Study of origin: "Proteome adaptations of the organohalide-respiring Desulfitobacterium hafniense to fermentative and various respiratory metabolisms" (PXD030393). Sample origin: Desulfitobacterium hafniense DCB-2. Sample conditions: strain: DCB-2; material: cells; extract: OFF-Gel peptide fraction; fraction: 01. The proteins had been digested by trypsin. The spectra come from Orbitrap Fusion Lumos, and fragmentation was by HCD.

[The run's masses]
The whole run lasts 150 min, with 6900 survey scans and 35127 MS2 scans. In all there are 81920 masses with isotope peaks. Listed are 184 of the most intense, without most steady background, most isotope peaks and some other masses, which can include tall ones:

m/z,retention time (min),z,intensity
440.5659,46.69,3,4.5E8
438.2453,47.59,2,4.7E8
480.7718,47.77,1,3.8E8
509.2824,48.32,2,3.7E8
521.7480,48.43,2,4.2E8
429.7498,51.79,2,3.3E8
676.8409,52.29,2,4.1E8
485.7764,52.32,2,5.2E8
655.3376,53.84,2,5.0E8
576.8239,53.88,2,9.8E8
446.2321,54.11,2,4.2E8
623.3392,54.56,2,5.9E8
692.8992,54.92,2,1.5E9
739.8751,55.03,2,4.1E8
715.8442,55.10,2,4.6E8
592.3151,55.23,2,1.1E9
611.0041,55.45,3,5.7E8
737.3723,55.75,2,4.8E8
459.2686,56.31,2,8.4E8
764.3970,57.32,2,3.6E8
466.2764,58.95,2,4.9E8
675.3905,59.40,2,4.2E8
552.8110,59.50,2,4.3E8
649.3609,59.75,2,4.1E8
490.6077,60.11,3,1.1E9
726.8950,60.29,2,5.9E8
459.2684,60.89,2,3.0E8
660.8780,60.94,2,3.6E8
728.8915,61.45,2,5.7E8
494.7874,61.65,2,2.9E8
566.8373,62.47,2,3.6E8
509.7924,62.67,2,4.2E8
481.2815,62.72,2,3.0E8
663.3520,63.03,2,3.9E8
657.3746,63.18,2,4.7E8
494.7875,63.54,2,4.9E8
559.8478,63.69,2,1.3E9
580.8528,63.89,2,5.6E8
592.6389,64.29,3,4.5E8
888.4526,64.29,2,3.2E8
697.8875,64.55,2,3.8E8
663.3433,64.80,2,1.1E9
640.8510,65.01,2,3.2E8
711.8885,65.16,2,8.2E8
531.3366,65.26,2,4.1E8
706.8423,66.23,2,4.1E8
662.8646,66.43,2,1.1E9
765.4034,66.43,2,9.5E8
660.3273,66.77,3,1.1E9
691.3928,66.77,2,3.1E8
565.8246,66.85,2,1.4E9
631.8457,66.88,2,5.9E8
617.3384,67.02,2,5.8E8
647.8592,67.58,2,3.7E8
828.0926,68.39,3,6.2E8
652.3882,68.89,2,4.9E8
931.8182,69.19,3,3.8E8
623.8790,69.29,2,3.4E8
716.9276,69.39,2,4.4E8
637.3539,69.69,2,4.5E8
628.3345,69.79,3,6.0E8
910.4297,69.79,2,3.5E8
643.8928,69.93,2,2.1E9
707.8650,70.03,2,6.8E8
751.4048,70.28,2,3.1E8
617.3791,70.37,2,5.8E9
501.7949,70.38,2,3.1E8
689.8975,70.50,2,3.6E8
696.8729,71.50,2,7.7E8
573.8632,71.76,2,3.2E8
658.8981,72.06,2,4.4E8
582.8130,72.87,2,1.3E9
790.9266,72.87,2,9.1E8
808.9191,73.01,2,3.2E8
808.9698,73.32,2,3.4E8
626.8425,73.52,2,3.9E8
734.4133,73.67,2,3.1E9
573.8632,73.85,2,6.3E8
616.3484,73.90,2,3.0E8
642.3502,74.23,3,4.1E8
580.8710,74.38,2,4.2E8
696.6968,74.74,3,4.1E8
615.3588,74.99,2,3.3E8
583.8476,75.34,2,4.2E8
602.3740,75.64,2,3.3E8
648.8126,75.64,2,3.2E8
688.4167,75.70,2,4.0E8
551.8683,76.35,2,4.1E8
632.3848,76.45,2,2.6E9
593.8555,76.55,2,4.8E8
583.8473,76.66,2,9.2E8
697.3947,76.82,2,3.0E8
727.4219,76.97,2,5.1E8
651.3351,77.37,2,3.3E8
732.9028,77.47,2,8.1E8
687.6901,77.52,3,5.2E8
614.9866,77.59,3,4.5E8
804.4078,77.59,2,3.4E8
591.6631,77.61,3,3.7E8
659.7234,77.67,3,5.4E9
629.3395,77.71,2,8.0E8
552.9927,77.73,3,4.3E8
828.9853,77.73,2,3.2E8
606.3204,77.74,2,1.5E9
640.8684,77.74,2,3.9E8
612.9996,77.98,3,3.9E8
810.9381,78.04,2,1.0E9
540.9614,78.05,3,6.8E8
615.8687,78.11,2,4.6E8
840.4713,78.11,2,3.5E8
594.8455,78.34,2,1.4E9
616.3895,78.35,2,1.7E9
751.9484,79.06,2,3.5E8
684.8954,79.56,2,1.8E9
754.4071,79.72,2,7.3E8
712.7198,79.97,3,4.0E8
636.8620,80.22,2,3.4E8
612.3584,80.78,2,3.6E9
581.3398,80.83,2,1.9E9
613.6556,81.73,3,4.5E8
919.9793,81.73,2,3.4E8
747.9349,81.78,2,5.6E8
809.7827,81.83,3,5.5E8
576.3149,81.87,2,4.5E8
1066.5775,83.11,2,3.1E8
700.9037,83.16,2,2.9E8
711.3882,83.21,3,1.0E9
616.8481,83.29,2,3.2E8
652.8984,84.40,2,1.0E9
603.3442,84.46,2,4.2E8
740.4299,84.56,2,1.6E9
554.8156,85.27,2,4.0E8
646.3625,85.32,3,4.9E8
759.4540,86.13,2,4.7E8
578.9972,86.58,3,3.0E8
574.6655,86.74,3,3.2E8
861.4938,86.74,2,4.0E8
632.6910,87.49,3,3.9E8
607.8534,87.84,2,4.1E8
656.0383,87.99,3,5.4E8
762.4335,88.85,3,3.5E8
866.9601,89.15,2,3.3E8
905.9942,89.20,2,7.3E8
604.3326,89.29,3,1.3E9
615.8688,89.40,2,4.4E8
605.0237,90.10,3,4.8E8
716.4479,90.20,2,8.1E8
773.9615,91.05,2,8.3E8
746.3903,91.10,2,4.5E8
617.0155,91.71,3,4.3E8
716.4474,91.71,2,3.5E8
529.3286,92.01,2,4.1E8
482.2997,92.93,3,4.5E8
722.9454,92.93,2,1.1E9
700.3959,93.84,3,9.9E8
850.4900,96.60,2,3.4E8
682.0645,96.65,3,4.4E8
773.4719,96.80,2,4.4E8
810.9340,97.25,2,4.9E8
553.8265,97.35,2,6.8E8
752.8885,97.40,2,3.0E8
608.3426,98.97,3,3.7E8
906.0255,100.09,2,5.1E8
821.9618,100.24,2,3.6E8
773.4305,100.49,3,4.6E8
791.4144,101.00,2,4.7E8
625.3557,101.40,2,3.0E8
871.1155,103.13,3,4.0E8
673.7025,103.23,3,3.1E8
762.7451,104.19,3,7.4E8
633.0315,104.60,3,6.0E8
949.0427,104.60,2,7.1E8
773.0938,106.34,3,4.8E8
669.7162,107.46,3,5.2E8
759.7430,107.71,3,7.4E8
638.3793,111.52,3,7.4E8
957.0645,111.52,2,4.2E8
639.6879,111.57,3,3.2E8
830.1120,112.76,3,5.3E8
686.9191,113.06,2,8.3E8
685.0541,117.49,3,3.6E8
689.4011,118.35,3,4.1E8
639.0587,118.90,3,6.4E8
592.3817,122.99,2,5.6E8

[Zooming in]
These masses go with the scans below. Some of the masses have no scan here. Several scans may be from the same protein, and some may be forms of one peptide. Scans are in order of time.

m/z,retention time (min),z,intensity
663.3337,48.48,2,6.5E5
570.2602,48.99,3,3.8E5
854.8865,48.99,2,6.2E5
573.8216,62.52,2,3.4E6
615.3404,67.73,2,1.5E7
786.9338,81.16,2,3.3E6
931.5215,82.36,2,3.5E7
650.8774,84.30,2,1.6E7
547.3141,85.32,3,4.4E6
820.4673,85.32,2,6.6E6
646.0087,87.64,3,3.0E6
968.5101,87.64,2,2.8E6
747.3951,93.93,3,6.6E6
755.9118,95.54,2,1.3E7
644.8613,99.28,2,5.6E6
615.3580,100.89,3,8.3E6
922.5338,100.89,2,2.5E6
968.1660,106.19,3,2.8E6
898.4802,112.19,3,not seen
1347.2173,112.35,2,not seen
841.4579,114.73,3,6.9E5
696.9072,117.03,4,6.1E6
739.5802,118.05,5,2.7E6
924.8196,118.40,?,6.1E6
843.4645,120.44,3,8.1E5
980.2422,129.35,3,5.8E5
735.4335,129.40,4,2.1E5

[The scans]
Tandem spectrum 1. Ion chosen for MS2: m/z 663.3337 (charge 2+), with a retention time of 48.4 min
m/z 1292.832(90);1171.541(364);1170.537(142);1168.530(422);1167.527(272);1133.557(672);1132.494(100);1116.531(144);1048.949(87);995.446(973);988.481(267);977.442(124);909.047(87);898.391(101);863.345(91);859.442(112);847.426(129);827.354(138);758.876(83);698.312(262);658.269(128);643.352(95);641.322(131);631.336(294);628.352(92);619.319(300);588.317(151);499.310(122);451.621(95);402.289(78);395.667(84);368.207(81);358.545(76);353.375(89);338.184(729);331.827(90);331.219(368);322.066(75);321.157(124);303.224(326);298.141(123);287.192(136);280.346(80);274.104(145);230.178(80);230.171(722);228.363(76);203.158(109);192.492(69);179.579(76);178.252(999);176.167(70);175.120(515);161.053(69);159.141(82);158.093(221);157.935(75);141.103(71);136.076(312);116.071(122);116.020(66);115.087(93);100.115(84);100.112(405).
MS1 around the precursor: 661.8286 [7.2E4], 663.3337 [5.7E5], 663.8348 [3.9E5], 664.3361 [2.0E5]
What each peak is: y9 (995.446); y2 (338.184); whole tag (230.171); y1 (175.120); b1 (331.219); a1 (303.224); Imm-Y (136.076); b8 (988.481); y6 (698.312); y1-NH3 (158.093); SGE internal (274.104); y7 (827.354); y2-NH3 (321.157); y9-H2O (977.442); PAE internal (298.141); b3 (499.310); b7 (859.442); y8 (898.391); b4 (628.352)
Best candidate: (tmt)-TPAESSGEYR
P(correct): 99%
Source protein: Uncharacterized protein (Dhaf_1557, B8FP82)

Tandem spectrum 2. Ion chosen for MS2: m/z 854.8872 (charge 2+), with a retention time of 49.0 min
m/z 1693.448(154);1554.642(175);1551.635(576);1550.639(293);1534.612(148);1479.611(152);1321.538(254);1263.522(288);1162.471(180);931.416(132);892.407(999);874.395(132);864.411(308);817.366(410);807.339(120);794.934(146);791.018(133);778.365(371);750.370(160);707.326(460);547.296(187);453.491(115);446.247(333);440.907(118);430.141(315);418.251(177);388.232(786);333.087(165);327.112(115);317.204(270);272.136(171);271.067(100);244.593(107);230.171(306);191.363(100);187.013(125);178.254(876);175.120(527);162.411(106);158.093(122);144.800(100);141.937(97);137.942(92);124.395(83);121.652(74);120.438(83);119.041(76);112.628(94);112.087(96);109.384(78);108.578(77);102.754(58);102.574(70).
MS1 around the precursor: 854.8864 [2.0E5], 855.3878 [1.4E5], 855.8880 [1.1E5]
What each peak is: b6 (892.407); y3 (388.232); y1 (175.120); b4 (707.326); y7 (817.366); b5 (778.365); b2 (446.247); PC(cam)GD internal (430.141); a6 (864.411); whole tag (230.171); y11 (1263.522); b1 (317.204); b10 (1321.538); b3 (547.296); y10 (1162.471); a2 (418.251); y2-NH3 (272.136); C(cam)GD internal (333.087); a5 (750.370); b6-H2O (874.395); y8 (931.416); y1-NH3 (158.093); Imm-R-NH3 (112.087)
Best candidate: (tmt)-SETC(cam)ANPC(cam)GDVNR
P(correct): 99%
Source protein: Uncharacterized protein (Dhaf_2936, B8FYN6)

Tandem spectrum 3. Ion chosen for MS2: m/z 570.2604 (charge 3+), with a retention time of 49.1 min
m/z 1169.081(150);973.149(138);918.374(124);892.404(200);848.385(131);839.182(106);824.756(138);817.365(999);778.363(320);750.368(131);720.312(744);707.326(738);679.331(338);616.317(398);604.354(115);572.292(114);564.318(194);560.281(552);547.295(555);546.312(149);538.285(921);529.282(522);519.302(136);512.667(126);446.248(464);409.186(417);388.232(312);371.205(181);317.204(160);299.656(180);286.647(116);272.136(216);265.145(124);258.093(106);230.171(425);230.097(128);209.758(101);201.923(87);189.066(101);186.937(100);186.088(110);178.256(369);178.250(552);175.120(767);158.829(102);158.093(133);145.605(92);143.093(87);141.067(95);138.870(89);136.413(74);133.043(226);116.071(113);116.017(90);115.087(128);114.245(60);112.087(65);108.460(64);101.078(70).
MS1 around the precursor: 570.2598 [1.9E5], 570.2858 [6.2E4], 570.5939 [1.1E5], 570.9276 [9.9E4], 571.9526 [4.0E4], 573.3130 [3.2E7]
Same neutral mass as scan 2, in a different charge state and at about the same time. Recurring here: scan 2's b2, b3, b4, b5, b6, y1, y3 and y7.
What each peak is: y7 (817.365); y1 (175.120); y6 (720.312); b4 (707.326); b3 (547.295); y5 (560.281); b3-H2O (529.282); b2 (446.248); whole tag (230.171); y7++ (409.186); a4 (679.331); b5 (778.363); y3 (388.232); Imm-C(cam) (133.043); y2-NH3 (272.136); b6 (892.404); y3-NH3 (371.205); b1 (317.204); a3 (519.302); y1-NH3 (158.093); a5 (750.368); PC(cam)-CO internal (230.097); AN internal (186.088); PC(cam) internal (258.093); Imm-R-NH3 (112.087)
Best candidate: (tmt)-SETC(cam)ANPC(cam)GDVNR
P(correct): 99%
Source protein: Uncharacterized protein (Dhaf_2936, B8FYN6)

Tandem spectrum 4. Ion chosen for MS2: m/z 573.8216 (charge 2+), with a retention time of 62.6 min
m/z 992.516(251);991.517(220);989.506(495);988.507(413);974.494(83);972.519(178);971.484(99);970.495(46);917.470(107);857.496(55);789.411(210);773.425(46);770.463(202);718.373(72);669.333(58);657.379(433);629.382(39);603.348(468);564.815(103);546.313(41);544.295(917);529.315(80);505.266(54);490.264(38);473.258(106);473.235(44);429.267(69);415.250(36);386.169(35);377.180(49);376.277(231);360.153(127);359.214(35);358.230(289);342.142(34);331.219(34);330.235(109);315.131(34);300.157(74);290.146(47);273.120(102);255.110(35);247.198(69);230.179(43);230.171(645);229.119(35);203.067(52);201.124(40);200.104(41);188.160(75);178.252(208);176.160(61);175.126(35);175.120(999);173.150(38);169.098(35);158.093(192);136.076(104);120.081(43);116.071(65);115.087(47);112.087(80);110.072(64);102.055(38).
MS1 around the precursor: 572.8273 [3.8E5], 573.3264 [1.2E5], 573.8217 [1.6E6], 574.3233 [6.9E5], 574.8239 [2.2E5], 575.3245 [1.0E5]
What each peak is: y1 (175.120); b3 (544.295); whole tag (230.171); y5 (603.348); b4 (657.379); b1 (358.230); y7 (789.411); b5 (770.463); y1-NH3 (158.093); b7 (972.519); y3-NH3 (360.153); a1 (330.235); precursor-H2O++ (564.815); y2-NH3 (273.120); Imm-R-NH3 (112.087); ADL internal (300.157); y6 (718.373); b2 (429.267); b6 (857.496); SD internal (203.067); y3 (377.180); y2 (290.146); y4-NH3 (473.235); IS internal (201.124); a4 (629.382); y4 (490.264); DL internal (229.119)
Best candidate: (tmt)-QADLISDR
P(correct): 99%
Source protein: Transcriptional regulator, ArsR family (Dhaf_4510, B8FWL3)

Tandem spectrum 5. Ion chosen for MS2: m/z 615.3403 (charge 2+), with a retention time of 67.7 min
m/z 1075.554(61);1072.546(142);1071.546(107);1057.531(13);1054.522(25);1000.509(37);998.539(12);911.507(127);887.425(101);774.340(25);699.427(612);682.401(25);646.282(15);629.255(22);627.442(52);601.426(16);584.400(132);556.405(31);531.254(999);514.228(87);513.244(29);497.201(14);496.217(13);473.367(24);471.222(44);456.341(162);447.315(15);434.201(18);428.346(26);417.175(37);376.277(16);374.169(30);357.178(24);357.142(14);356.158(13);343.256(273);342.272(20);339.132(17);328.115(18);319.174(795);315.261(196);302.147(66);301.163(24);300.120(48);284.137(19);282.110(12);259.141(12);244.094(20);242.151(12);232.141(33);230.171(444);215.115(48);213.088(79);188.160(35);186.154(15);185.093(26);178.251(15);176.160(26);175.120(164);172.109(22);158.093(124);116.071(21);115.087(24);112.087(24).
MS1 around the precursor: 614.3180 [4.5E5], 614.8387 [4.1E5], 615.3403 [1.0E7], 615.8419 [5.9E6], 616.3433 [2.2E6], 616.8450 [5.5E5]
What each peak is: y5 (531.254); y3 (319.174); b4 (699.427); whole tag (230.171); b1 (343.256); a1 (315.261); y1 (175.120); b2 (456.341); b3 (584.400); b6 (911.507); y1-NH3 (158.093); y8 (887.425); y5-NH3 (514.228); DP internal (213.088); y3-NH3 (302.147); y2-NH3 (215.115); PDS internal (300.120); y4-NH3 (417.175); y2 (232.141); a3 (556.405); y5-H2O (513.244); DP-CO internal (185.093); a2 (428.346); b4-NH3 (682.401); y7 (774.340); Imm-R-NH3 (112.087); y3-H2O (301.163); LQD internal (357.178); y6-NH3 (629.255); QD internal (244.094); y4 (434.201); DPD internal (328.115); y6 (646.282); PDSG internal (357.142); LQ internal (242.151); PDS-H2O internal (282.110); b7 (998.539)
Best candidate: (tmt)-ILQDPDSGR
P(correct): 99%
Source protein: tRNA-specific 2-thiouridylase MnmA (mnmA, B8FQQ9)

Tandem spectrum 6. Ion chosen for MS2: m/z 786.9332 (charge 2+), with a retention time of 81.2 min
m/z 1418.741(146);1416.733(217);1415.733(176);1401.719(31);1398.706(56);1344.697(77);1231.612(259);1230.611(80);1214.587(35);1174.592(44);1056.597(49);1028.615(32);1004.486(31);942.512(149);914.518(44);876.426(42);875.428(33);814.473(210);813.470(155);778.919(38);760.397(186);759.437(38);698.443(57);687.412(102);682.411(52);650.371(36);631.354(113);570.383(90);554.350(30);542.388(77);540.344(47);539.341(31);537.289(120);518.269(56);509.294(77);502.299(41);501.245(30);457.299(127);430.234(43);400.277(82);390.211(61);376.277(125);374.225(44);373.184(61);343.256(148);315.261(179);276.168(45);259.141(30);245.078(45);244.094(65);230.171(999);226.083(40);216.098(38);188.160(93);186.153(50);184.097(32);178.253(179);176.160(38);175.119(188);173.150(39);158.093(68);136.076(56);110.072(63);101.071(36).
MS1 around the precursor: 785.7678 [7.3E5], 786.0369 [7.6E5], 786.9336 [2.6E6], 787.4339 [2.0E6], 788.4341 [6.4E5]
What each peak is: whole tag (230.171); y1 (175.119); y6 (760.397); a1 (315.261); b6 (813.470); b7 (942.512); b1 (343.256); b3 (457.299); y5 (631.354); b4 (570.383); b2 (400.277); y11 (1230.611); a4 (542.388); y1-NH3 (158.093); y3-NH3 (373.184); y3 (390.211); b5 (698.443); y4 (518.269); y2 (276.168); a7 (914.518); Imm-Q (101.071); y7 (875.428); y2-NH3 (259.141); y4-NH3 (501.245)
Best candidate: (tmt)-IGGLQDELQNTR
P(correct): 99%
Source protein: Uncharacterized protein (Dhaf_1557, B8FP82)

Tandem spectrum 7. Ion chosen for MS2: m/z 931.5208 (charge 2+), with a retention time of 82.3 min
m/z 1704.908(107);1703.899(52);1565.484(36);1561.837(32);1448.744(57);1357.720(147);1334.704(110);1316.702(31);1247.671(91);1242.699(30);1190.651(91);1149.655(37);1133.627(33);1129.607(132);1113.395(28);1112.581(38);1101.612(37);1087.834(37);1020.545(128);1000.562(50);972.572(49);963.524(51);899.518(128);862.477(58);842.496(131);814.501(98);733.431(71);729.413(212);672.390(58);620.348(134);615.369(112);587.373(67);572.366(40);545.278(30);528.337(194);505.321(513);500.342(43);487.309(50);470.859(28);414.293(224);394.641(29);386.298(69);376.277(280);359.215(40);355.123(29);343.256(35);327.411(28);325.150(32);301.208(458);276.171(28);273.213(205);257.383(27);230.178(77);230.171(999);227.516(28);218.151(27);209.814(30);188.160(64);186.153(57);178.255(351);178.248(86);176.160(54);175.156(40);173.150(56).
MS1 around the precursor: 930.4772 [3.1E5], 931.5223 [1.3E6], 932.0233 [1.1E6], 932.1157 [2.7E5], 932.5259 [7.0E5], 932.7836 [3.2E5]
What each peak is: whole tag (230.171); y2 (505.321); b1 (301.208); y1 (376.277); b2 (414.293); b6 (729.413); a1 (273.213); b3 (528.337); b12 (1357.720); y3 (620.348); b10 (1129.607); b7 (842.496); b8 (899.518); y7 (1020.545); b4 (615.369); y11 (1334.704); a7 (814.501); y9 (1190.651); y10 (1247.671); y4 (733.431); a2 (386.298); a4 (587.373); y5 (862.477); b5 (672.390); y12 (1448.744); y6 (963.524); b9 (1000.562); y2-H2O (487.309); a9 (972.572); a3 (500.342); b10-NH3 (1112.581); a10 (1101.612); y8 (1133.627); y13 (1561.837); y11-H2O (1316.702); b11 (1242.699)
Best candidate: (tmt)-ALNSGGLGTEIDEK(tmt)
P(correct): 99%
Source protein: Uncharacterized protein (Dhaf_1557, B8FP82)

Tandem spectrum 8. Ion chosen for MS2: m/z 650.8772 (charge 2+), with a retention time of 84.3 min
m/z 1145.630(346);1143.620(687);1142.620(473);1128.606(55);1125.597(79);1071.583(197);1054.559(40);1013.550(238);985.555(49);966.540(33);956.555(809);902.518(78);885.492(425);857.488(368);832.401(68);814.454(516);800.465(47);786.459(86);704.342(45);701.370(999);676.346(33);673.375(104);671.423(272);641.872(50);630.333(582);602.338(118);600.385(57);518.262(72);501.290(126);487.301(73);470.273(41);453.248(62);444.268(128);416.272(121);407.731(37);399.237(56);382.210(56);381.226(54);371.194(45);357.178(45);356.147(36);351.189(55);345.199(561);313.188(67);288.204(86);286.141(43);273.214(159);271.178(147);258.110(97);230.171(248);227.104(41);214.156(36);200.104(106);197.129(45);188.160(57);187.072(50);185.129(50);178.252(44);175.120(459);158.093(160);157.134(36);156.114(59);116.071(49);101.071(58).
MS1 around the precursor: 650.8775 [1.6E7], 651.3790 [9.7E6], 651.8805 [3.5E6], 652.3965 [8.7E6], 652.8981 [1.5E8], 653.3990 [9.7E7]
What each peak is: b5 (701.370); y9 (956.555); b4 (630.333); b1 (345.199); b6 (814.454); y1 (175.120); b7 (885.492); y8 (857.488); y6 (671.423); whole tag (230.171); b8 (1013.550); y1-NH3 (158.093); y2-NH3 (271.178); b2 (444.268); b3 (501.290); a2 (416.272); a4 (602.338); AQ internal (200.104); a5 (673.375); GEA internal (258.110); y2 (288.204); a6 (786.459); y4 (487.301); LAQ internal (313.188); Imm-Q (101.071); y5 (600.385); y3-NH3 (399.237); precursor-H2O++ (641.872); AL internal (185.129); GE internal (187.072); a8 (985.555); y7 (800.465); VGEA internal (357.178); GEAL internal (371.194); VGE internal (286.141); y4-NH3 (470.273); AL-CO internal (157.134)
Best candidate: (tmt)-DVGEALAQIR
P(correct): 99%
Source protein: Pyrroline-5-carboxylate reductase (proC, B8FUB4)

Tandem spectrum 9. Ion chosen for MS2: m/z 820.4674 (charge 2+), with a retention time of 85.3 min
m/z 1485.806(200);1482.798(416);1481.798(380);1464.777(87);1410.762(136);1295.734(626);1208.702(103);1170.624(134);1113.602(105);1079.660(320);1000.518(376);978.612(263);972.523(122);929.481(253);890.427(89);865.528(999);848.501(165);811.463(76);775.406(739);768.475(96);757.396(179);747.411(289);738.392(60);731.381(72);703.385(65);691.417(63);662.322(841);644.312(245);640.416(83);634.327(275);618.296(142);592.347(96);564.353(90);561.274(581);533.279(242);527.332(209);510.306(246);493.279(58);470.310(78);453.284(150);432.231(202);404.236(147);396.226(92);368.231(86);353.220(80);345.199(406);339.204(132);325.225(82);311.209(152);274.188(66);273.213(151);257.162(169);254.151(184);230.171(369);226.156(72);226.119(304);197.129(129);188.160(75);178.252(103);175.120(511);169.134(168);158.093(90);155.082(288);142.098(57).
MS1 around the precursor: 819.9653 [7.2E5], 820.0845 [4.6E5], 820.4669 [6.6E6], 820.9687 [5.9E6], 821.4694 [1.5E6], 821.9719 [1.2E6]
What each peak is: y9 (865.528); b4 (662.322); b5 (775.406); y13 (1295.734); b3 (561.274); y1 (175.120); b1 (345.199); b8 (1000.518); whole tag (230.171); y11 (1079.660); PGA internal (226.119); a5 (747.411); PG internal (155.082); a4 (634.327); y10 (978.612); b7 (929.481); y5-NH3 (510.306); b4-H2O (644.312); a3 (533.279); y5 (527.332); b2 (432.231); GPV internal (254.151); b5-H2O (757.396); y2-NH3 (257.162); PV-CO internal (169.134); y9-NH3 (848.501); y4-NH3 (453.284); a2 (404.236); b10 (1170.624); LPGA internal (339.204); PV internal (197.129); a8 (972.523); b9 (1113.602); y12 (1208.702); y8 (768.475); PGAIG internal (396.226); y1-NH3 (158.093); y6 (640.416); GPVV internal (353.220); y4 (470.310); precursor-H2O++ (811.463); y2 (274.188); PGAIGP internal (493.279)
Best candidate: (tmt)-DSETLPGAIGPVVR
P(correct): 99%
Source protein: tRNA-specific 2-thiouridylase MnmA (mnmA, B8FQQ9)

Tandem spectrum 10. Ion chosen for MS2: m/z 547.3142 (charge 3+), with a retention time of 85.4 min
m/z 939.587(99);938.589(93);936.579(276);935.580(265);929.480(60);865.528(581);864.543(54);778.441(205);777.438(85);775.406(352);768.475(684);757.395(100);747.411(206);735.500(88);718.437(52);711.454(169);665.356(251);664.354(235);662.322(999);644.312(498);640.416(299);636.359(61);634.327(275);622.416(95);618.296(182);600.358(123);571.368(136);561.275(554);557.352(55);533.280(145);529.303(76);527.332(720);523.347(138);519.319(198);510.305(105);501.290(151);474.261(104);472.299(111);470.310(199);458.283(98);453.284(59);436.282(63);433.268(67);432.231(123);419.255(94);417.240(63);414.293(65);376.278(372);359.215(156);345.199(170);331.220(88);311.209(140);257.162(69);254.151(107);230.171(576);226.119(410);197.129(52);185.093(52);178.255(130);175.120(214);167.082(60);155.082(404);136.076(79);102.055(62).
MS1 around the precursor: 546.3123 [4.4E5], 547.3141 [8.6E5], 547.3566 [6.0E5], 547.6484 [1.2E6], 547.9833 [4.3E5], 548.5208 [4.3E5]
The same neutral mass as scan 9, in a different charge state and at about the same time. Recurring here: scan 9's b5, b7, y1, y4, y5, y6, y8 and y9.
What each peak is: b4 (662.322); y5 (527.332); y8 (768.475); y9 (865.528); whole tag (230.171); b3 (561.275); b4-H2O (644.312); PGA internal (226.119); PG internal (155.082); b5 (775.406); y6 (640.416); a4 (634.327); y1 (175.120); a5 (747.411); y4 (470.310); b1 (345.199); y7 (711.454); a3 (533.280); b2 (432.231); GPV internal (254.151); y5-NH3 (510.305); b5-H2O (757.395); y2-NH3 (257.162); y9++ (433.268); Imm-E (102.055); b7 (929.480); y4-NH3 (453.284); PV internal (197.129)
Best candidate: (tmt)-DSETLPGAIGPVVR
P(correct): 99%
Source protein: tRNA-specific 2-thiouridylase MnmA (mnmA, B8FQQ9)

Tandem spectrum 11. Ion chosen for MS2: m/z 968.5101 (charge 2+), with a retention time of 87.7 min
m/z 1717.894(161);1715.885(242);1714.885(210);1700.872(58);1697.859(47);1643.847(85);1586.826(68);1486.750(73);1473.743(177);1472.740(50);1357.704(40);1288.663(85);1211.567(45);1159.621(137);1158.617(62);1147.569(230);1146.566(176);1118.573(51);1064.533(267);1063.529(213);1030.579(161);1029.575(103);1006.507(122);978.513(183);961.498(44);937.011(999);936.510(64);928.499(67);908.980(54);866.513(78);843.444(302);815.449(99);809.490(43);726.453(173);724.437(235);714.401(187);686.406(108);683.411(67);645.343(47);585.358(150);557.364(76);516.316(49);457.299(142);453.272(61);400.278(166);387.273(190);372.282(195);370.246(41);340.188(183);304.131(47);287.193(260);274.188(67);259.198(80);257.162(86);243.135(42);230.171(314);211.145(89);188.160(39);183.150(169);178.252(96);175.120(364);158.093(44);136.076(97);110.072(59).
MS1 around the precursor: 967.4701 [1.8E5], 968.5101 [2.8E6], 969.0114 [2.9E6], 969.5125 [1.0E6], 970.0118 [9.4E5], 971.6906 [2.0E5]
What each peak is: y1 (175.120); whole tag (230.171); b6 (843.444); b8 isotope (1064.533); b1 (287.193); b9-CH4SO isotope (1147.569); b8 (1063.529); a2 (372.282); y3 (387.273); b5 (714.401); a7 (978.513); PIE internal (340.188); b9-CH4SO (1146.566); y6 (726.453); b2 (400.278); b4 (585.358); b3 (457.299); b7 (1006.507); a5 (686.406); y9-CH4SO (1029.575); a6 (815.449); Imm-Y (136.076); y2-NH3 (257.162); a1 (259.198); y8-CH4SO (866.513); a4 (557.364); y2 (274.188); precursor-CH4SO++ (936.510); y10-CH4SO (1158.617); PIEI internal (453.272); y13-CH4SO (1472.740); y4 (516.316); y1-NH3 (158.093); y7-CH4SO (809.490); y3-NH3 (370.246)
Best candidate: (tmt)-GLGQEEYGM(ox)PIEIVR
P(correct): 98%
Source protein: CheW protein (Dhaf_4120, B8FTN7)

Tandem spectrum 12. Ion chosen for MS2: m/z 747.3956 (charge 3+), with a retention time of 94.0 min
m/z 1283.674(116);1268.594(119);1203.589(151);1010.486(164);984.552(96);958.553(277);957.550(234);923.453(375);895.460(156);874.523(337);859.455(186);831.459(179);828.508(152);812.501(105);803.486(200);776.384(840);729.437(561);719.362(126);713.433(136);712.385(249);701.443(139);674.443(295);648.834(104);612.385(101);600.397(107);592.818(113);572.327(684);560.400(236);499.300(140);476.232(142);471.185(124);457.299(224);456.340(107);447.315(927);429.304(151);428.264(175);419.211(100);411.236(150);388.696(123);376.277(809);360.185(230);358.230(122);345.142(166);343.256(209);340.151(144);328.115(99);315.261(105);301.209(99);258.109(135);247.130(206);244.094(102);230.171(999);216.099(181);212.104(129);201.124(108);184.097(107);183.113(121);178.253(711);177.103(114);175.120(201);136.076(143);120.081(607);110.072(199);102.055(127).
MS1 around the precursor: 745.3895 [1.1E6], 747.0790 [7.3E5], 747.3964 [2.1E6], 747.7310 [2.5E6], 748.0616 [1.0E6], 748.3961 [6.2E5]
What each peak is: whole tag (230.171); y2 (447.315); b6 (776.384); y1 (376.277); b4 (572.327); Imm-F (120.081); b7 (923.453); y6 (874.523); y4 (674.443); b6-CH4SO (712.385); y3 (560.400); b3 (457.299); y5 (803.486); b7-CH4SO (859.455); SQ internal (216.099); SQE internal (345.142); b8 (1010.486); a7 (895.460); a3 (429.304); b10-CH4SO (1203.589); QE internal (258.109); Imm-E (102.055); b5 (719.362); b2 (358.230); EN internal (244.094); b1 (301.209)
Best candidate: (tmt)-AGVDM(ox)GFSQEVAENLAK(tmt)
P(correct): 99%
Source protein: Pyrroline-5-carboxylate reductase (proC, B8FUB4)
Probable co-eluting peptide: (tmt)-ILSGEVEPNSGDVTIAPGVR, 3+, precursor 747.08. Ions: y1 (175.120); y4 (428.264); b2 (456.340); y5 (499.300); b4 (600.397); y6 (612.385); y7 (713.433); b5 (729.437); y8 (812.501); b6 (828.508); b7 (957.550); y10 (984.552)

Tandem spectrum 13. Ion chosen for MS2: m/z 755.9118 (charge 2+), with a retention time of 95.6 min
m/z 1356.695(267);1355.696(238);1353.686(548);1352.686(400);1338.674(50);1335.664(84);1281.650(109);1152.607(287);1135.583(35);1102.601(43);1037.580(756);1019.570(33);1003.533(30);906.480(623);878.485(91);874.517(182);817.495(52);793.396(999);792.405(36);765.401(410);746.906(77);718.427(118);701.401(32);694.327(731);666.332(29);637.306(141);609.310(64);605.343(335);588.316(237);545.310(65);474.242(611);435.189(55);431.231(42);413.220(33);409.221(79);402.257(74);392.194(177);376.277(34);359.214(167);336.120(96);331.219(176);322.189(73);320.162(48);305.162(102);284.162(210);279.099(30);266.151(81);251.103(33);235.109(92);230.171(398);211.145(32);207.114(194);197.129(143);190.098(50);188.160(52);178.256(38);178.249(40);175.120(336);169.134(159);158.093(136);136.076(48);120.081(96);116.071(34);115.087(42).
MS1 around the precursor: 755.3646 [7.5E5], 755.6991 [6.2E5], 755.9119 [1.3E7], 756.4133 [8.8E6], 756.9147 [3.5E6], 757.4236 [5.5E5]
What each peak is: b5 (793.396); y9 (1037.580); b4 (694.327); b6 (906.480); b2 (474.242); a5 (765.401); whole tag (230.171); y1 (175.120); y5 (605.343); y10 (1152.607); y5-NH3 (588.316); PVS internal (284.162); SF-CO internal (207.114); y8 (874.517); y3-NH3 (392.194); a1 (331.219); b1 (359.214); PV-CO internal (169.134); PV internal (197.129); b3 (637.306); y1-NH3 (158.093); y6 (718.427); y2-NH3 (305.162); Imm-F (120.081); DYG internal (336.120); SF internal (235.109); a6 (878.485); PVS-H2O internal (266.151); y3 (409.221); precursor-H2O++ (746.906); y2 (322.189); a3 (609.310); DYGV internal (435.189); y7 (817.495); Imm-Y (136.076); YGV internal (320.162); b8 (1102.601); PVSF internal (431.231); y10-NH3 (1135.583); y9-H2O (1019.570); DY-CO internal (251.103); y6-NH3 (701.401); IP internal (211.145); DY internal (279.099); b7 (1003.533); a4 (666.332)
Best candidate: (tmt)-EDYGVIPVSFR
P(correct): 99%
Source protein: Pyrroline-5-carboxylate reductase (proC, B8FUB4)

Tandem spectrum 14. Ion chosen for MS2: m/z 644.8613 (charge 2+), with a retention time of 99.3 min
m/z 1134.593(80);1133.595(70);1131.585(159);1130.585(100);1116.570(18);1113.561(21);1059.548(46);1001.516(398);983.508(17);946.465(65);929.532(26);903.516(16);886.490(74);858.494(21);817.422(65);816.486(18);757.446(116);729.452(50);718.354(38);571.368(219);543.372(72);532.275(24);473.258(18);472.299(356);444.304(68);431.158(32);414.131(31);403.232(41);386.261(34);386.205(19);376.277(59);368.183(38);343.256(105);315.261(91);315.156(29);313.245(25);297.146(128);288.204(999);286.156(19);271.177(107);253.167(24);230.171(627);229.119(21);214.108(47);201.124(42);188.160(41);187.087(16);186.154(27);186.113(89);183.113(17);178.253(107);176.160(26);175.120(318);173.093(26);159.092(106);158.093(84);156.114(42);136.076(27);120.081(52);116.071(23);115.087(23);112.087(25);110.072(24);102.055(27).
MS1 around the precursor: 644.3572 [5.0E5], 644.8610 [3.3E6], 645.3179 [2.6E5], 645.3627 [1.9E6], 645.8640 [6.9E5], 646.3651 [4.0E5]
What each peak is: y2 (288.204); whole tag (230.171); b6 (1001.516); b2 (472.299); y1 (175.120); b3 (571.368); b4 (757.446); y2-NH3 (271.177); Imm-W (159.092); b1 (343.256); a1 (315.261); y1-NH3 (158.093); b5 (886.490); a3 (543.372); a2 (444.304); y6 (817.422); y7 (946.465); a4 (729.452); EV-CO internal (201.124); y3 (403.232); y5 (718.354); WED internal (431.158); Imm-E (102.055); Imm-R-NH3 (112.087); y4 (532.275); a5 (858.494); EV internal (229.119); VW internal (286.156); y3-NH3 (386.205); b6-H2O (983.508)
Best candidate: (tmt)-LEVWEDLR
P(correct): 99%
Source protein: Uncharacterized protein (Dhaf_1557, B8FP82)

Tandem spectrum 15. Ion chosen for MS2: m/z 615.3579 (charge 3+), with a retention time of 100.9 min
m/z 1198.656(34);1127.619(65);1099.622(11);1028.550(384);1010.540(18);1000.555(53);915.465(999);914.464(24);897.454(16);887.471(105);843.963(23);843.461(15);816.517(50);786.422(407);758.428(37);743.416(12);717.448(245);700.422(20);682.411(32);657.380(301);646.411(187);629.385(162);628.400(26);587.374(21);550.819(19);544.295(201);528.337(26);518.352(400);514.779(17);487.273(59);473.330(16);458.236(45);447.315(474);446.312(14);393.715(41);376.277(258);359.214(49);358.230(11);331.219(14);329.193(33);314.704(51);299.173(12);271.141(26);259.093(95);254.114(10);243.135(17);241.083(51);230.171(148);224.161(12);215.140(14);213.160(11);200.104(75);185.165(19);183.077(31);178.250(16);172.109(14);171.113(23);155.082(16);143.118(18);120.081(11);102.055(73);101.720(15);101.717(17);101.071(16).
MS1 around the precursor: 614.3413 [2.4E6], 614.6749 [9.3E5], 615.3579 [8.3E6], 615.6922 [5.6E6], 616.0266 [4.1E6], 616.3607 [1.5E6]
What each peak is: b6 (915.465); y2 (447.315); b5 (786.422); y3 (518.352); b7 (1028.550); b4 (657.380); y1 (376.277); y5 (717.448); b3 (544.295); y4 (646.411); y4-NH3 (629.385); whole tag (230.171); a6 (887.471); EE internal (259.093); AQ internal (200.104); Imm-E (102.055); b8 (1127.619); b2 (487.273); a7 (1000.555); EE-H2O internal (241.083); y6 (816.517); b1 (359.214); a5 (758.428); b9 (1198.656); y4-H2O (628.400); AQA internal (271.141); GL internal (171.113); y5-NH3 (700.422); LV-CO internal (185.165); b7-H2O (1010.540); GL-CO internal (143.118); LE internal (243.135); Imm-Q (101.071); b6-H2O (897.454); a1 (331.219); AQ-CO internal (172.109); LE-CO internal (215.140); QGL internal (299.173); y2++ (224.161); a8 (1099.622); LV internal (213.160)
Best candidate: (tmt)-EQGLEELVAQAAK(tmt)
P(correct): 99%
Source protein: Pyrroline-5-carboxylate reductase (proC, B8FUB4)

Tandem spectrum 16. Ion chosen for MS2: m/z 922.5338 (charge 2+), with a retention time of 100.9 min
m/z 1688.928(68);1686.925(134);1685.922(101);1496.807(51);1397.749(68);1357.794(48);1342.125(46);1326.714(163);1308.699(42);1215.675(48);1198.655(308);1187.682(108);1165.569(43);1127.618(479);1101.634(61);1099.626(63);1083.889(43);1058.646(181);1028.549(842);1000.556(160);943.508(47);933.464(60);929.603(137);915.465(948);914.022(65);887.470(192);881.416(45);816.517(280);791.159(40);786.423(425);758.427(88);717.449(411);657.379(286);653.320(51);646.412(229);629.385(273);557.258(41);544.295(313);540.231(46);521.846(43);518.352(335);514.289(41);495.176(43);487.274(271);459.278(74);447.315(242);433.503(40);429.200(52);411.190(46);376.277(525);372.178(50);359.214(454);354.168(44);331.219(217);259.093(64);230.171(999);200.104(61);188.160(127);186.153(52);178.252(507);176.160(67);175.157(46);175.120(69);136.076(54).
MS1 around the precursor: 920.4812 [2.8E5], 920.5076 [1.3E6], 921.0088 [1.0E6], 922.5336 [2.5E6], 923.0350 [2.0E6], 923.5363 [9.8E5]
Same neutral mass as scan 15, at another charge and at about the same time. The peaks in common include that scan's b8, b9, y1, y2, y3, y4, y5 and y6.
What each peak is: whole tag (230.171); b6 (915.465); b7 (1028.549); y1 (376.277); b8 (1127.618); b1 (359.214); b5 (786.423); y5 (717.449); y3 (518.352); b3 (544.295); b9 (1198.655); b4 (657.379); y6 (816.517); y4-NH3 (629.385); b2 (487.274); y2 (447.315); y4 (646.412); a1 (331.219); a6 (887.470); y8 (1058.646); b10 (1326.714); a7 (1000.556); y7 (929.603); y9 (1187.682); a5 (758.427); a2 (459.278); b11 (1397.749); precursor-NH3++ (914.022); EE internal (259.093); a8 (1099.626); AQ internal (200.104); GLEE internal (429.200); LEE internal (372.178); y11 (1357.794); LEE-H2O internal (354.168); b10-H2O (1308.699)
Best candidate: (tmt)-EQGLEELVAQAAK(tmt)
P(correct): 99%
Source protein: Pyrroline-5-carboxylate reductase (proC, B8FUB4)

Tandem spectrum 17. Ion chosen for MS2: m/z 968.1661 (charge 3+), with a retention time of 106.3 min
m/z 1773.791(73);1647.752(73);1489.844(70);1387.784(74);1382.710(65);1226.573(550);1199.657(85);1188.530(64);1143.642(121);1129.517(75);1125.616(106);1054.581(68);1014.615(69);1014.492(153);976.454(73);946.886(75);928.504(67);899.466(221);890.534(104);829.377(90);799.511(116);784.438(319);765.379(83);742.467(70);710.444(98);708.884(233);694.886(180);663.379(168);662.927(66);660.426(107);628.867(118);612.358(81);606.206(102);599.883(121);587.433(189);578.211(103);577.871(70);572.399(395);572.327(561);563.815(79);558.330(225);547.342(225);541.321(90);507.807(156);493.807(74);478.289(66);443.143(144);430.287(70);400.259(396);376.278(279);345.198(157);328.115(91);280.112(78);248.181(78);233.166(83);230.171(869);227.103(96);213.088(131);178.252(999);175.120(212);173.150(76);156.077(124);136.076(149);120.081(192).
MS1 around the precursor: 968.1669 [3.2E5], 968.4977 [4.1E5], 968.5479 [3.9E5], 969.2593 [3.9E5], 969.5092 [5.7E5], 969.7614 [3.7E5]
What each peak is: whole tag (230.171); b6++ (572.327); y10 (1226.573); b3++ (400.259); y6 (784.438); b8++ (708.884); y7 (899.466); y1 (175.120); Imm-F (120.081); b1 (587.433); b5++ (507.807); y8 (1014.492); Imm-Y (136.076); PDDD internal (443.143); b6 (1143.642); b7++ (628.867); b3 (799.511); PDDDY internal (606.206); PDD internal (328.115); b6-NH3++ (563.815); y9 (1129.517)
Best candidate: (tmt)-K(tmt)PDSQEIC(cam)FIPDDDYVSFIR
P(correct): 99%
Source protein: tRNA-specific 2-thiouridylase MnmA (mnmA, B8FQQ9)

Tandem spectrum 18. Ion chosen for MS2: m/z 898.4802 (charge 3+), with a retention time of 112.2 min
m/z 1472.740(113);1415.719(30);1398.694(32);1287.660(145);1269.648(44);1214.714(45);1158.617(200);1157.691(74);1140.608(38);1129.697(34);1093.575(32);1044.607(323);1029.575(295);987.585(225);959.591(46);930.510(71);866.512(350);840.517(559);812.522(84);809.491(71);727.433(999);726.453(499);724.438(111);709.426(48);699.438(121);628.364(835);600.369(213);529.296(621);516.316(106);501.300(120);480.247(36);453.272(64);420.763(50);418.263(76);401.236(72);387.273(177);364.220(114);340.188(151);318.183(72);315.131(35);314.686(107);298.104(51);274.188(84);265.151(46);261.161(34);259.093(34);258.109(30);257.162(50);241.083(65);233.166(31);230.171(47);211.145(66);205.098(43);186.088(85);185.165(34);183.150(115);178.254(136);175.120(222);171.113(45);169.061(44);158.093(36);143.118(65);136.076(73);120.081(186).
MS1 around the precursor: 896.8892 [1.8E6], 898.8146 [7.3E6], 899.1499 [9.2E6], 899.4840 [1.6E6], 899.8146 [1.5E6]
Against scan 11, this peptide measures about 757.41 Da heavier. The peaks in common include scan 11's y1, y2, y3, y4 and y6. Shifted by that mass: that scan's b1 to 1044.607 (b8 here), b2 to 1157.691 (b9 here), b3 to 1214.714 (b10 here).
What each peak is: b5 (727.433); b4 (628.364); b3 (529.296); b6 (840.517); y6 (726.453); y8-CH4SO (866.512); b8 (1044.607); y9-CH4SO (1029.575); b7 (987.585); y1 (175.120); a4 (600.369); y10-CH4SO (1158.617); Imm-F (120.081); y3 (387.273); PIE internal (340.188); y11-CH4SO (1287.660); a5 (699.438); a3 (501.300); PI-CO internal (183.150); y13-CH4SO (1472.740); y4 (516.316); GQ internal (186.088); y2 (274.188); a6 (812.522); b9 (1157.691); Imm-Y (136.076); b2 (401.236); IFG internal (318.183); y8 (930.510); y7-CH4SO (809.491); PI internal (211.145); EE-H2O internal (241.083); GL-CO internal (143.118); PIEI internal (453.272); y2-NH3 (257.162); b5-H2O (709.426); whole tag (230.171); a7 (959.591); b10 (1214.714); GL internal (171.113); FG internal (205.098); y1-NH3 (158.093); GQE internal (315.131); a9 (1129.697); EE internal (259.093); IF internal (261.161); y9 (1093.575); IF-CO internal (233.166); y12-CH4SO (1415.719); QE internal (258.109)
Best candidate: (tmt)-GNQVVIFGLGQEEYGM(ox)PIEIVR
P(correct): 99%
Source protein: CheW protein (Dhaf_4120, B8FTN7)

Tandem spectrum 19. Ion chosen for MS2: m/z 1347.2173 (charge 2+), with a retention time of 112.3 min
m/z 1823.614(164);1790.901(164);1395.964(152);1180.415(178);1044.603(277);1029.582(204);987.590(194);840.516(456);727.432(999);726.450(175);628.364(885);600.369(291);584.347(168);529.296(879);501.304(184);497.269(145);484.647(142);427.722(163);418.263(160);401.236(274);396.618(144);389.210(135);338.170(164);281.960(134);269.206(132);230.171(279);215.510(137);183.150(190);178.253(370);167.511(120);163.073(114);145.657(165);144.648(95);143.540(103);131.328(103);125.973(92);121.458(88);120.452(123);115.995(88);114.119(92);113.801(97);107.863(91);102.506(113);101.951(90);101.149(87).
Same neutral mass as scan 18, in a different charge state and at about the same time. Shared peaks include scan 18's b2, b3, b4, b5, b6, b7, b8 and y6.
What each peak is: b5 (727.432); b4 (628.364); b3 (529.296); b6 (840.516); a4 (600.369); whole tag (230.171); b8 (1044.603); b2 (401.236); y9-CH4SO (1029.582); b7 (987.590); a3 (501.304); y6 (726.450)
Best candidate: (tmt)-GNQVVIFGLGQEEYGM(ox)PIEIVR
P(correct): 90%
Source protein: CheW protein (Dhaf_4120, B8FTN7)

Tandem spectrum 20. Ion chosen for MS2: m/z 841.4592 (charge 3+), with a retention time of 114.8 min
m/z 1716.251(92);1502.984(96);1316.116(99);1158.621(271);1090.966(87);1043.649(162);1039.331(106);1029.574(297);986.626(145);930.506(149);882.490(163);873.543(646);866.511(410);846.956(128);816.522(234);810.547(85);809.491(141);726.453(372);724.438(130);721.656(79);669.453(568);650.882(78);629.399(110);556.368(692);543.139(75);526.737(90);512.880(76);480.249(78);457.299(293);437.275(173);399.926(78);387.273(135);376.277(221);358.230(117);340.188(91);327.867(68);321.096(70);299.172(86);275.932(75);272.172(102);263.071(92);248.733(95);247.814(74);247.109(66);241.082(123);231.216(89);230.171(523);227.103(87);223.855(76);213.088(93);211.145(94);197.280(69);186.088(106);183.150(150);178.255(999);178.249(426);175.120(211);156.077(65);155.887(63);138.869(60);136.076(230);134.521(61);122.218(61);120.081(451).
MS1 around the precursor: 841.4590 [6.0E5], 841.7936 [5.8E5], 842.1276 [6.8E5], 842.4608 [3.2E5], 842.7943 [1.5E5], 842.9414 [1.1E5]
Relative to scan 18, this peptide measures about 171.06 Da lighter. Recurring here: scan 18's y1, y3, y6 and y8. Moved by the same mass: that scan's b3 to 358.230 (b1 here), b4 to 457.299 (b2 here), b5 to 556.368 (b3 here), b6 to 669.453 (b4 here), b7 to 816.522 (b5 here).
What each peak is: b3 (556.368); b6 (873.543); b4 (669.453); whole tag (230.171); Imm-F (120.081); y8-CH4SO (866.511); y6 (726.453); y9-CH4SO (1029.574); b2 (457.299); y10-CH4SO (1158.621); b5 (816.522); Imm-Y (136.076); y1 (175.120); b8 (1043.649); y8 (930.506); b7 (986.626); y7-CH4SO (809.491); y3 (387.273); b1 (358.230); y5 (629.399); PIE internal (340.188); LGQ internal (299.172)
Best candidate: (tmt)-QVVIFGLGQEEYGM(ox)PIEIVR
P(correct): 99%
Source protein: CheW protein (Dhaf_4120, B8FTN7)

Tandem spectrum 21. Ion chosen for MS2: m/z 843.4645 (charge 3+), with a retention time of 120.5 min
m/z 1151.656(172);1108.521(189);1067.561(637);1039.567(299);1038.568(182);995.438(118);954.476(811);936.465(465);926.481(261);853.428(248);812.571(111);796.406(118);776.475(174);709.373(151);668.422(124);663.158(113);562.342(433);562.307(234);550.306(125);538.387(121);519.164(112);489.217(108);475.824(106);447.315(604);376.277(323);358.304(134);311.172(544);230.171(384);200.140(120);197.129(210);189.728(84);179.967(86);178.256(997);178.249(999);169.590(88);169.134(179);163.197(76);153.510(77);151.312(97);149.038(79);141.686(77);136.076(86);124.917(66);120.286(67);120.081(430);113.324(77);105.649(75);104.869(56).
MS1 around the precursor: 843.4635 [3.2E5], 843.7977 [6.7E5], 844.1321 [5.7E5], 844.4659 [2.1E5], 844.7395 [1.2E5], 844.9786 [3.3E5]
What each peak is: b8 (954.476); b9 (1067.561); y2 (447.315); PVN internal (311.172); b8-H2O (936.465); y3 (562.342); Imm-F (120.081); whole tag (230.171); y1 (376.277); a9 (1039.567); a8 (926.481); b7 (853.428); b4 (562.307); PV internal (197.129); y7 (1038.568); PV-CO internal (169.134); y5 (776.475); y8 (1151.656); b5 (709.373); b6 (796.406)
Best candidate: (tmt)-SGTSFSGTLPVNIFDTIDAK(tmt)
P(correct): 99%
Source protein: Uncharacterized protein (Dhaf_1557, B8FP82)

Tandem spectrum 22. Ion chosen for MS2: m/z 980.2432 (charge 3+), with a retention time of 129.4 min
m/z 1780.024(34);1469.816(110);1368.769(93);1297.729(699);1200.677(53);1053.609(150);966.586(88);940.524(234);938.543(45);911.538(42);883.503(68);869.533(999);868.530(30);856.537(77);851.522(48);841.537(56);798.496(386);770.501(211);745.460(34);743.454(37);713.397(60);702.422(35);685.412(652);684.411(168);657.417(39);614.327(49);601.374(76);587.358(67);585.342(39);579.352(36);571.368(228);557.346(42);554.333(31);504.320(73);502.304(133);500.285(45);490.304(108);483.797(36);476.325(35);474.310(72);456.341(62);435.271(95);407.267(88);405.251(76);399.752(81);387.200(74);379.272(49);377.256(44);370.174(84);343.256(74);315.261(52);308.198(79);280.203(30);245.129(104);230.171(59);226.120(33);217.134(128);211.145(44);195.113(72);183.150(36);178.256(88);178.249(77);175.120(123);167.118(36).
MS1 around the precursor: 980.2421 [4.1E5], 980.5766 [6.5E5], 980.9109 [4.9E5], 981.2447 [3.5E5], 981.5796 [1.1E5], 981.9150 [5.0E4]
What each peak is: b6 (869.533); y12 (1297.729); b4 (685.412); b5 (798.496); y9 (940.524); b3 (571.368); a5 (770.501); y10 (1053.609); PPPPL internal (502.304); PF-CO internal (217.134); y1 (175.120); y14 (1469.816); PF internal (245.129); y13 (1368.769); PPLV internal (407.267); b7 (966.586); y3-NH3 (370.174); PPL internal (308.198); PPPL internal (405.251); PPPPLV internal (601.374); y3 (387.200); b1 (343.256); PPPLV internal (504.320); PP internal (195.113); y8 (883.503); b2 (456.341); y6 (713.397); whole tag (230.171); a6 (841.537); y11 (1200.677); a1 (315.261); y5 (614.327); b6-H2O (851.522); y4 (500.285); y18++ (938.543); PL internal (211.145); PFIGGI internal (585.342); a4 (657.417); PL-CO internal (183.150); PPLVTA internal (579.352); PP-CO internal (167.118)
Best candidate: (tmt)-ILDNIAPPPPLVTAPFIGGIVNLPDR
P(correct): 99%
Source protein: CheW protein (Dhaf_4120, B8FTN7)

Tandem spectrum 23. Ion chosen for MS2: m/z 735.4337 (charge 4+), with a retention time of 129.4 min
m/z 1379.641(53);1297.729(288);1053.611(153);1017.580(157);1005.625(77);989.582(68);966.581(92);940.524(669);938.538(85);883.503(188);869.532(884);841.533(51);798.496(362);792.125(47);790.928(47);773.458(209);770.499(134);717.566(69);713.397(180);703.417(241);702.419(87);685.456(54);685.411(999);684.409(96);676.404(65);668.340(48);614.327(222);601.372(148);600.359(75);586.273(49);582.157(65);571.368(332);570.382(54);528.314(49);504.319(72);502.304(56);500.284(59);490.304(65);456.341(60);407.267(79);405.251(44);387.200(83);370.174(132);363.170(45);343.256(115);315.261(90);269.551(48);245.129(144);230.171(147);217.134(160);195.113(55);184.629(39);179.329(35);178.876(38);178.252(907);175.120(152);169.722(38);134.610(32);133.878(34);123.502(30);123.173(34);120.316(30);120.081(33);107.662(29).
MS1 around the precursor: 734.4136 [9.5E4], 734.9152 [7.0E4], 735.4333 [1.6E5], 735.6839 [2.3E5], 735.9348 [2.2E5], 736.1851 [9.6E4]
Same neutral mass as scan 22, at another charge and at about the same time. Recurring here: scan 22's y4, y5, y6, y8, y9, y10, y12 and y18++.
What each peak is: b4 (685.411); b6 (869.532); y9 (940.524); b5 (798.496); b3 (571.368); y12 (1297.729); y5 (614.327); y8 (883.503); y6 (713.397); PF-CO internal (217.134); y10 (1053.611); y1 (175.120); PPPPLV internal (601.372); whole tag (230.171); PF internal (245.129); a5 (770.499); y3-NH3 (370.174); b1 (343.256); b7 (966.581); a1 (315.261); y18++ (938.538); y3 (387.200); PPLV internal (407.267); PPPLV internal (504.319); b2 (456.341); y4 (500.284); PPPPL internal (502.304); PP internal (195.113); a6 (841.533); PPPL internal (405.251); Imm-F (120.081)
Best candidate: (tmt)-ILDNIAPPPPLVTAPFIGGIVNLPDR
P(correct): 99%
Source protein: CheW protein (Dhaf_4120, B8FTN7)

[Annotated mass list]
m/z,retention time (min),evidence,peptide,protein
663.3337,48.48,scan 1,(tmt)-TPAESSGEYR,Uncharacterized protein (B8FP82)
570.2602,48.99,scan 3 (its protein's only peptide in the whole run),(tmt)-SETC(cam)ANPC(cam)GDVNR,Uncharacterized protein (B8FYN6) (rests on one peptide)
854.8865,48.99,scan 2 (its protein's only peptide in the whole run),(tmt)-SETC(cam)ANPC(cam)GDVNR,Uncharacterized protein (B8FYN6) (rests on one peptide)
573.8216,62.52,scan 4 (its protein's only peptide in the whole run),(tmt)-QADLISDR,"Transcriptional regulator, ArsR family (B8FWL3) (rests on one peptide)"
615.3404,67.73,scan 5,(tmt)-ILQDPDSGR,mnmA
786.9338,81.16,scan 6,(tmt)-IGGLQDELQNTR,Uncharacterized protein (B8FP82)
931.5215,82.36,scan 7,(tmt)-ALNSGGLGTEIDEK(tmt),Uncharacterized protein (B8FP82)
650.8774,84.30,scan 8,(tmt)-DVGEALAQIR,proC
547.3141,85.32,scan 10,(tmt)-DSETLPGAIGPVVR,mnmA
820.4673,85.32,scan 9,(tmt)-DSETLPGAIGPVVR,mnmA
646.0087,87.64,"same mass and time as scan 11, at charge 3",(tmt)-GLGQEEYGM(ox)PIEIVR,CheW protein (B8FTN7)
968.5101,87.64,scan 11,(tmt)-GLGQEEYGM(ox)PIEIVR,CheW protein (B8FTN7)
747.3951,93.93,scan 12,(tmt)-AGVDM(ox)GFSQEVAENLAK(tmt),proC
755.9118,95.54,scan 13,(tmt)-EDYGVIPVSFR,proC
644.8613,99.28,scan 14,(tmt)-LEVWEDLR,Uncharacterized protein (B8FP82)
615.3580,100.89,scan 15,(tmt)-EQGLEELVAQAAK(tmt),proC
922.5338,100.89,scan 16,(tmt)-EQGLEELVAQAAK(tmt),proC
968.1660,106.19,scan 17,(tmt)-K(tmt)PDSQEIC(cam)FIPDDDYVSFIR,mnmA
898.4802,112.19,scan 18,(tmt)-GNQVVIFGLGQEEYGM(ox)PIEIVR,CheW protein (B8FTN7)
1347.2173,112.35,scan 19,(tmt)-GNQVVIFGLGQEEYGM(ox)PIEIVR,CheW protein (B8FTN7)
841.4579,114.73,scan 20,(tmt)-QVVIFGLGQEEYGM(ox)PIEIVR,CheW protein (B8FTN7)
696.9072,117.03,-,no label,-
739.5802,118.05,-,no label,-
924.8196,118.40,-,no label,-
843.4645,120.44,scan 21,(tmt)-SGTSFSGTLPVNIFDTIDAK(tmt),Uncharacterized protein (B8FP82)
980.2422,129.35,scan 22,(tmt)-ILDNIAPPPPLVTAPFIGGIVNLPDR,CheW protein (B8FTN7)
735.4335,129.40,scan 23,(tmt)-ILDNIAPPPPLVTAPFIGGIVNLPDR,CheW protein (B8FTN7)

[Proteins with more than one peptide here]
- Scans 1, 6, 7, 14 and 21: 5 peptides of Uncharacterized protein (Dhaf_1557, B8FP82). These scans cover residues 24-35, 115-134, 148-155, 177-186 and 221-234 of its 303 residues.
- Scans 5, 9, 10 and 17: 3 peptides of tRNA-specific 2-thiouridylase MnmA (mnmA, B8FQQ9). These scans cover residues 134-142, 197-216 and 325-338 of its 370 residues.
- Scans 8, 12, 13, 15 and 16: 4 peptides of Pyrroline-5-carboxylate reductase (proC, B8FUB4). These scans cover residues 44-54, 71-80, 184-200 and 240-252 of its 267 residues.
- Scans 11, 18, 19, 20, 22 and 23: 4 peptides of CheW protein (Dhaf_4120, B8FTN7). These scans cover residues 2-23 and 103-128 of its 151 residues.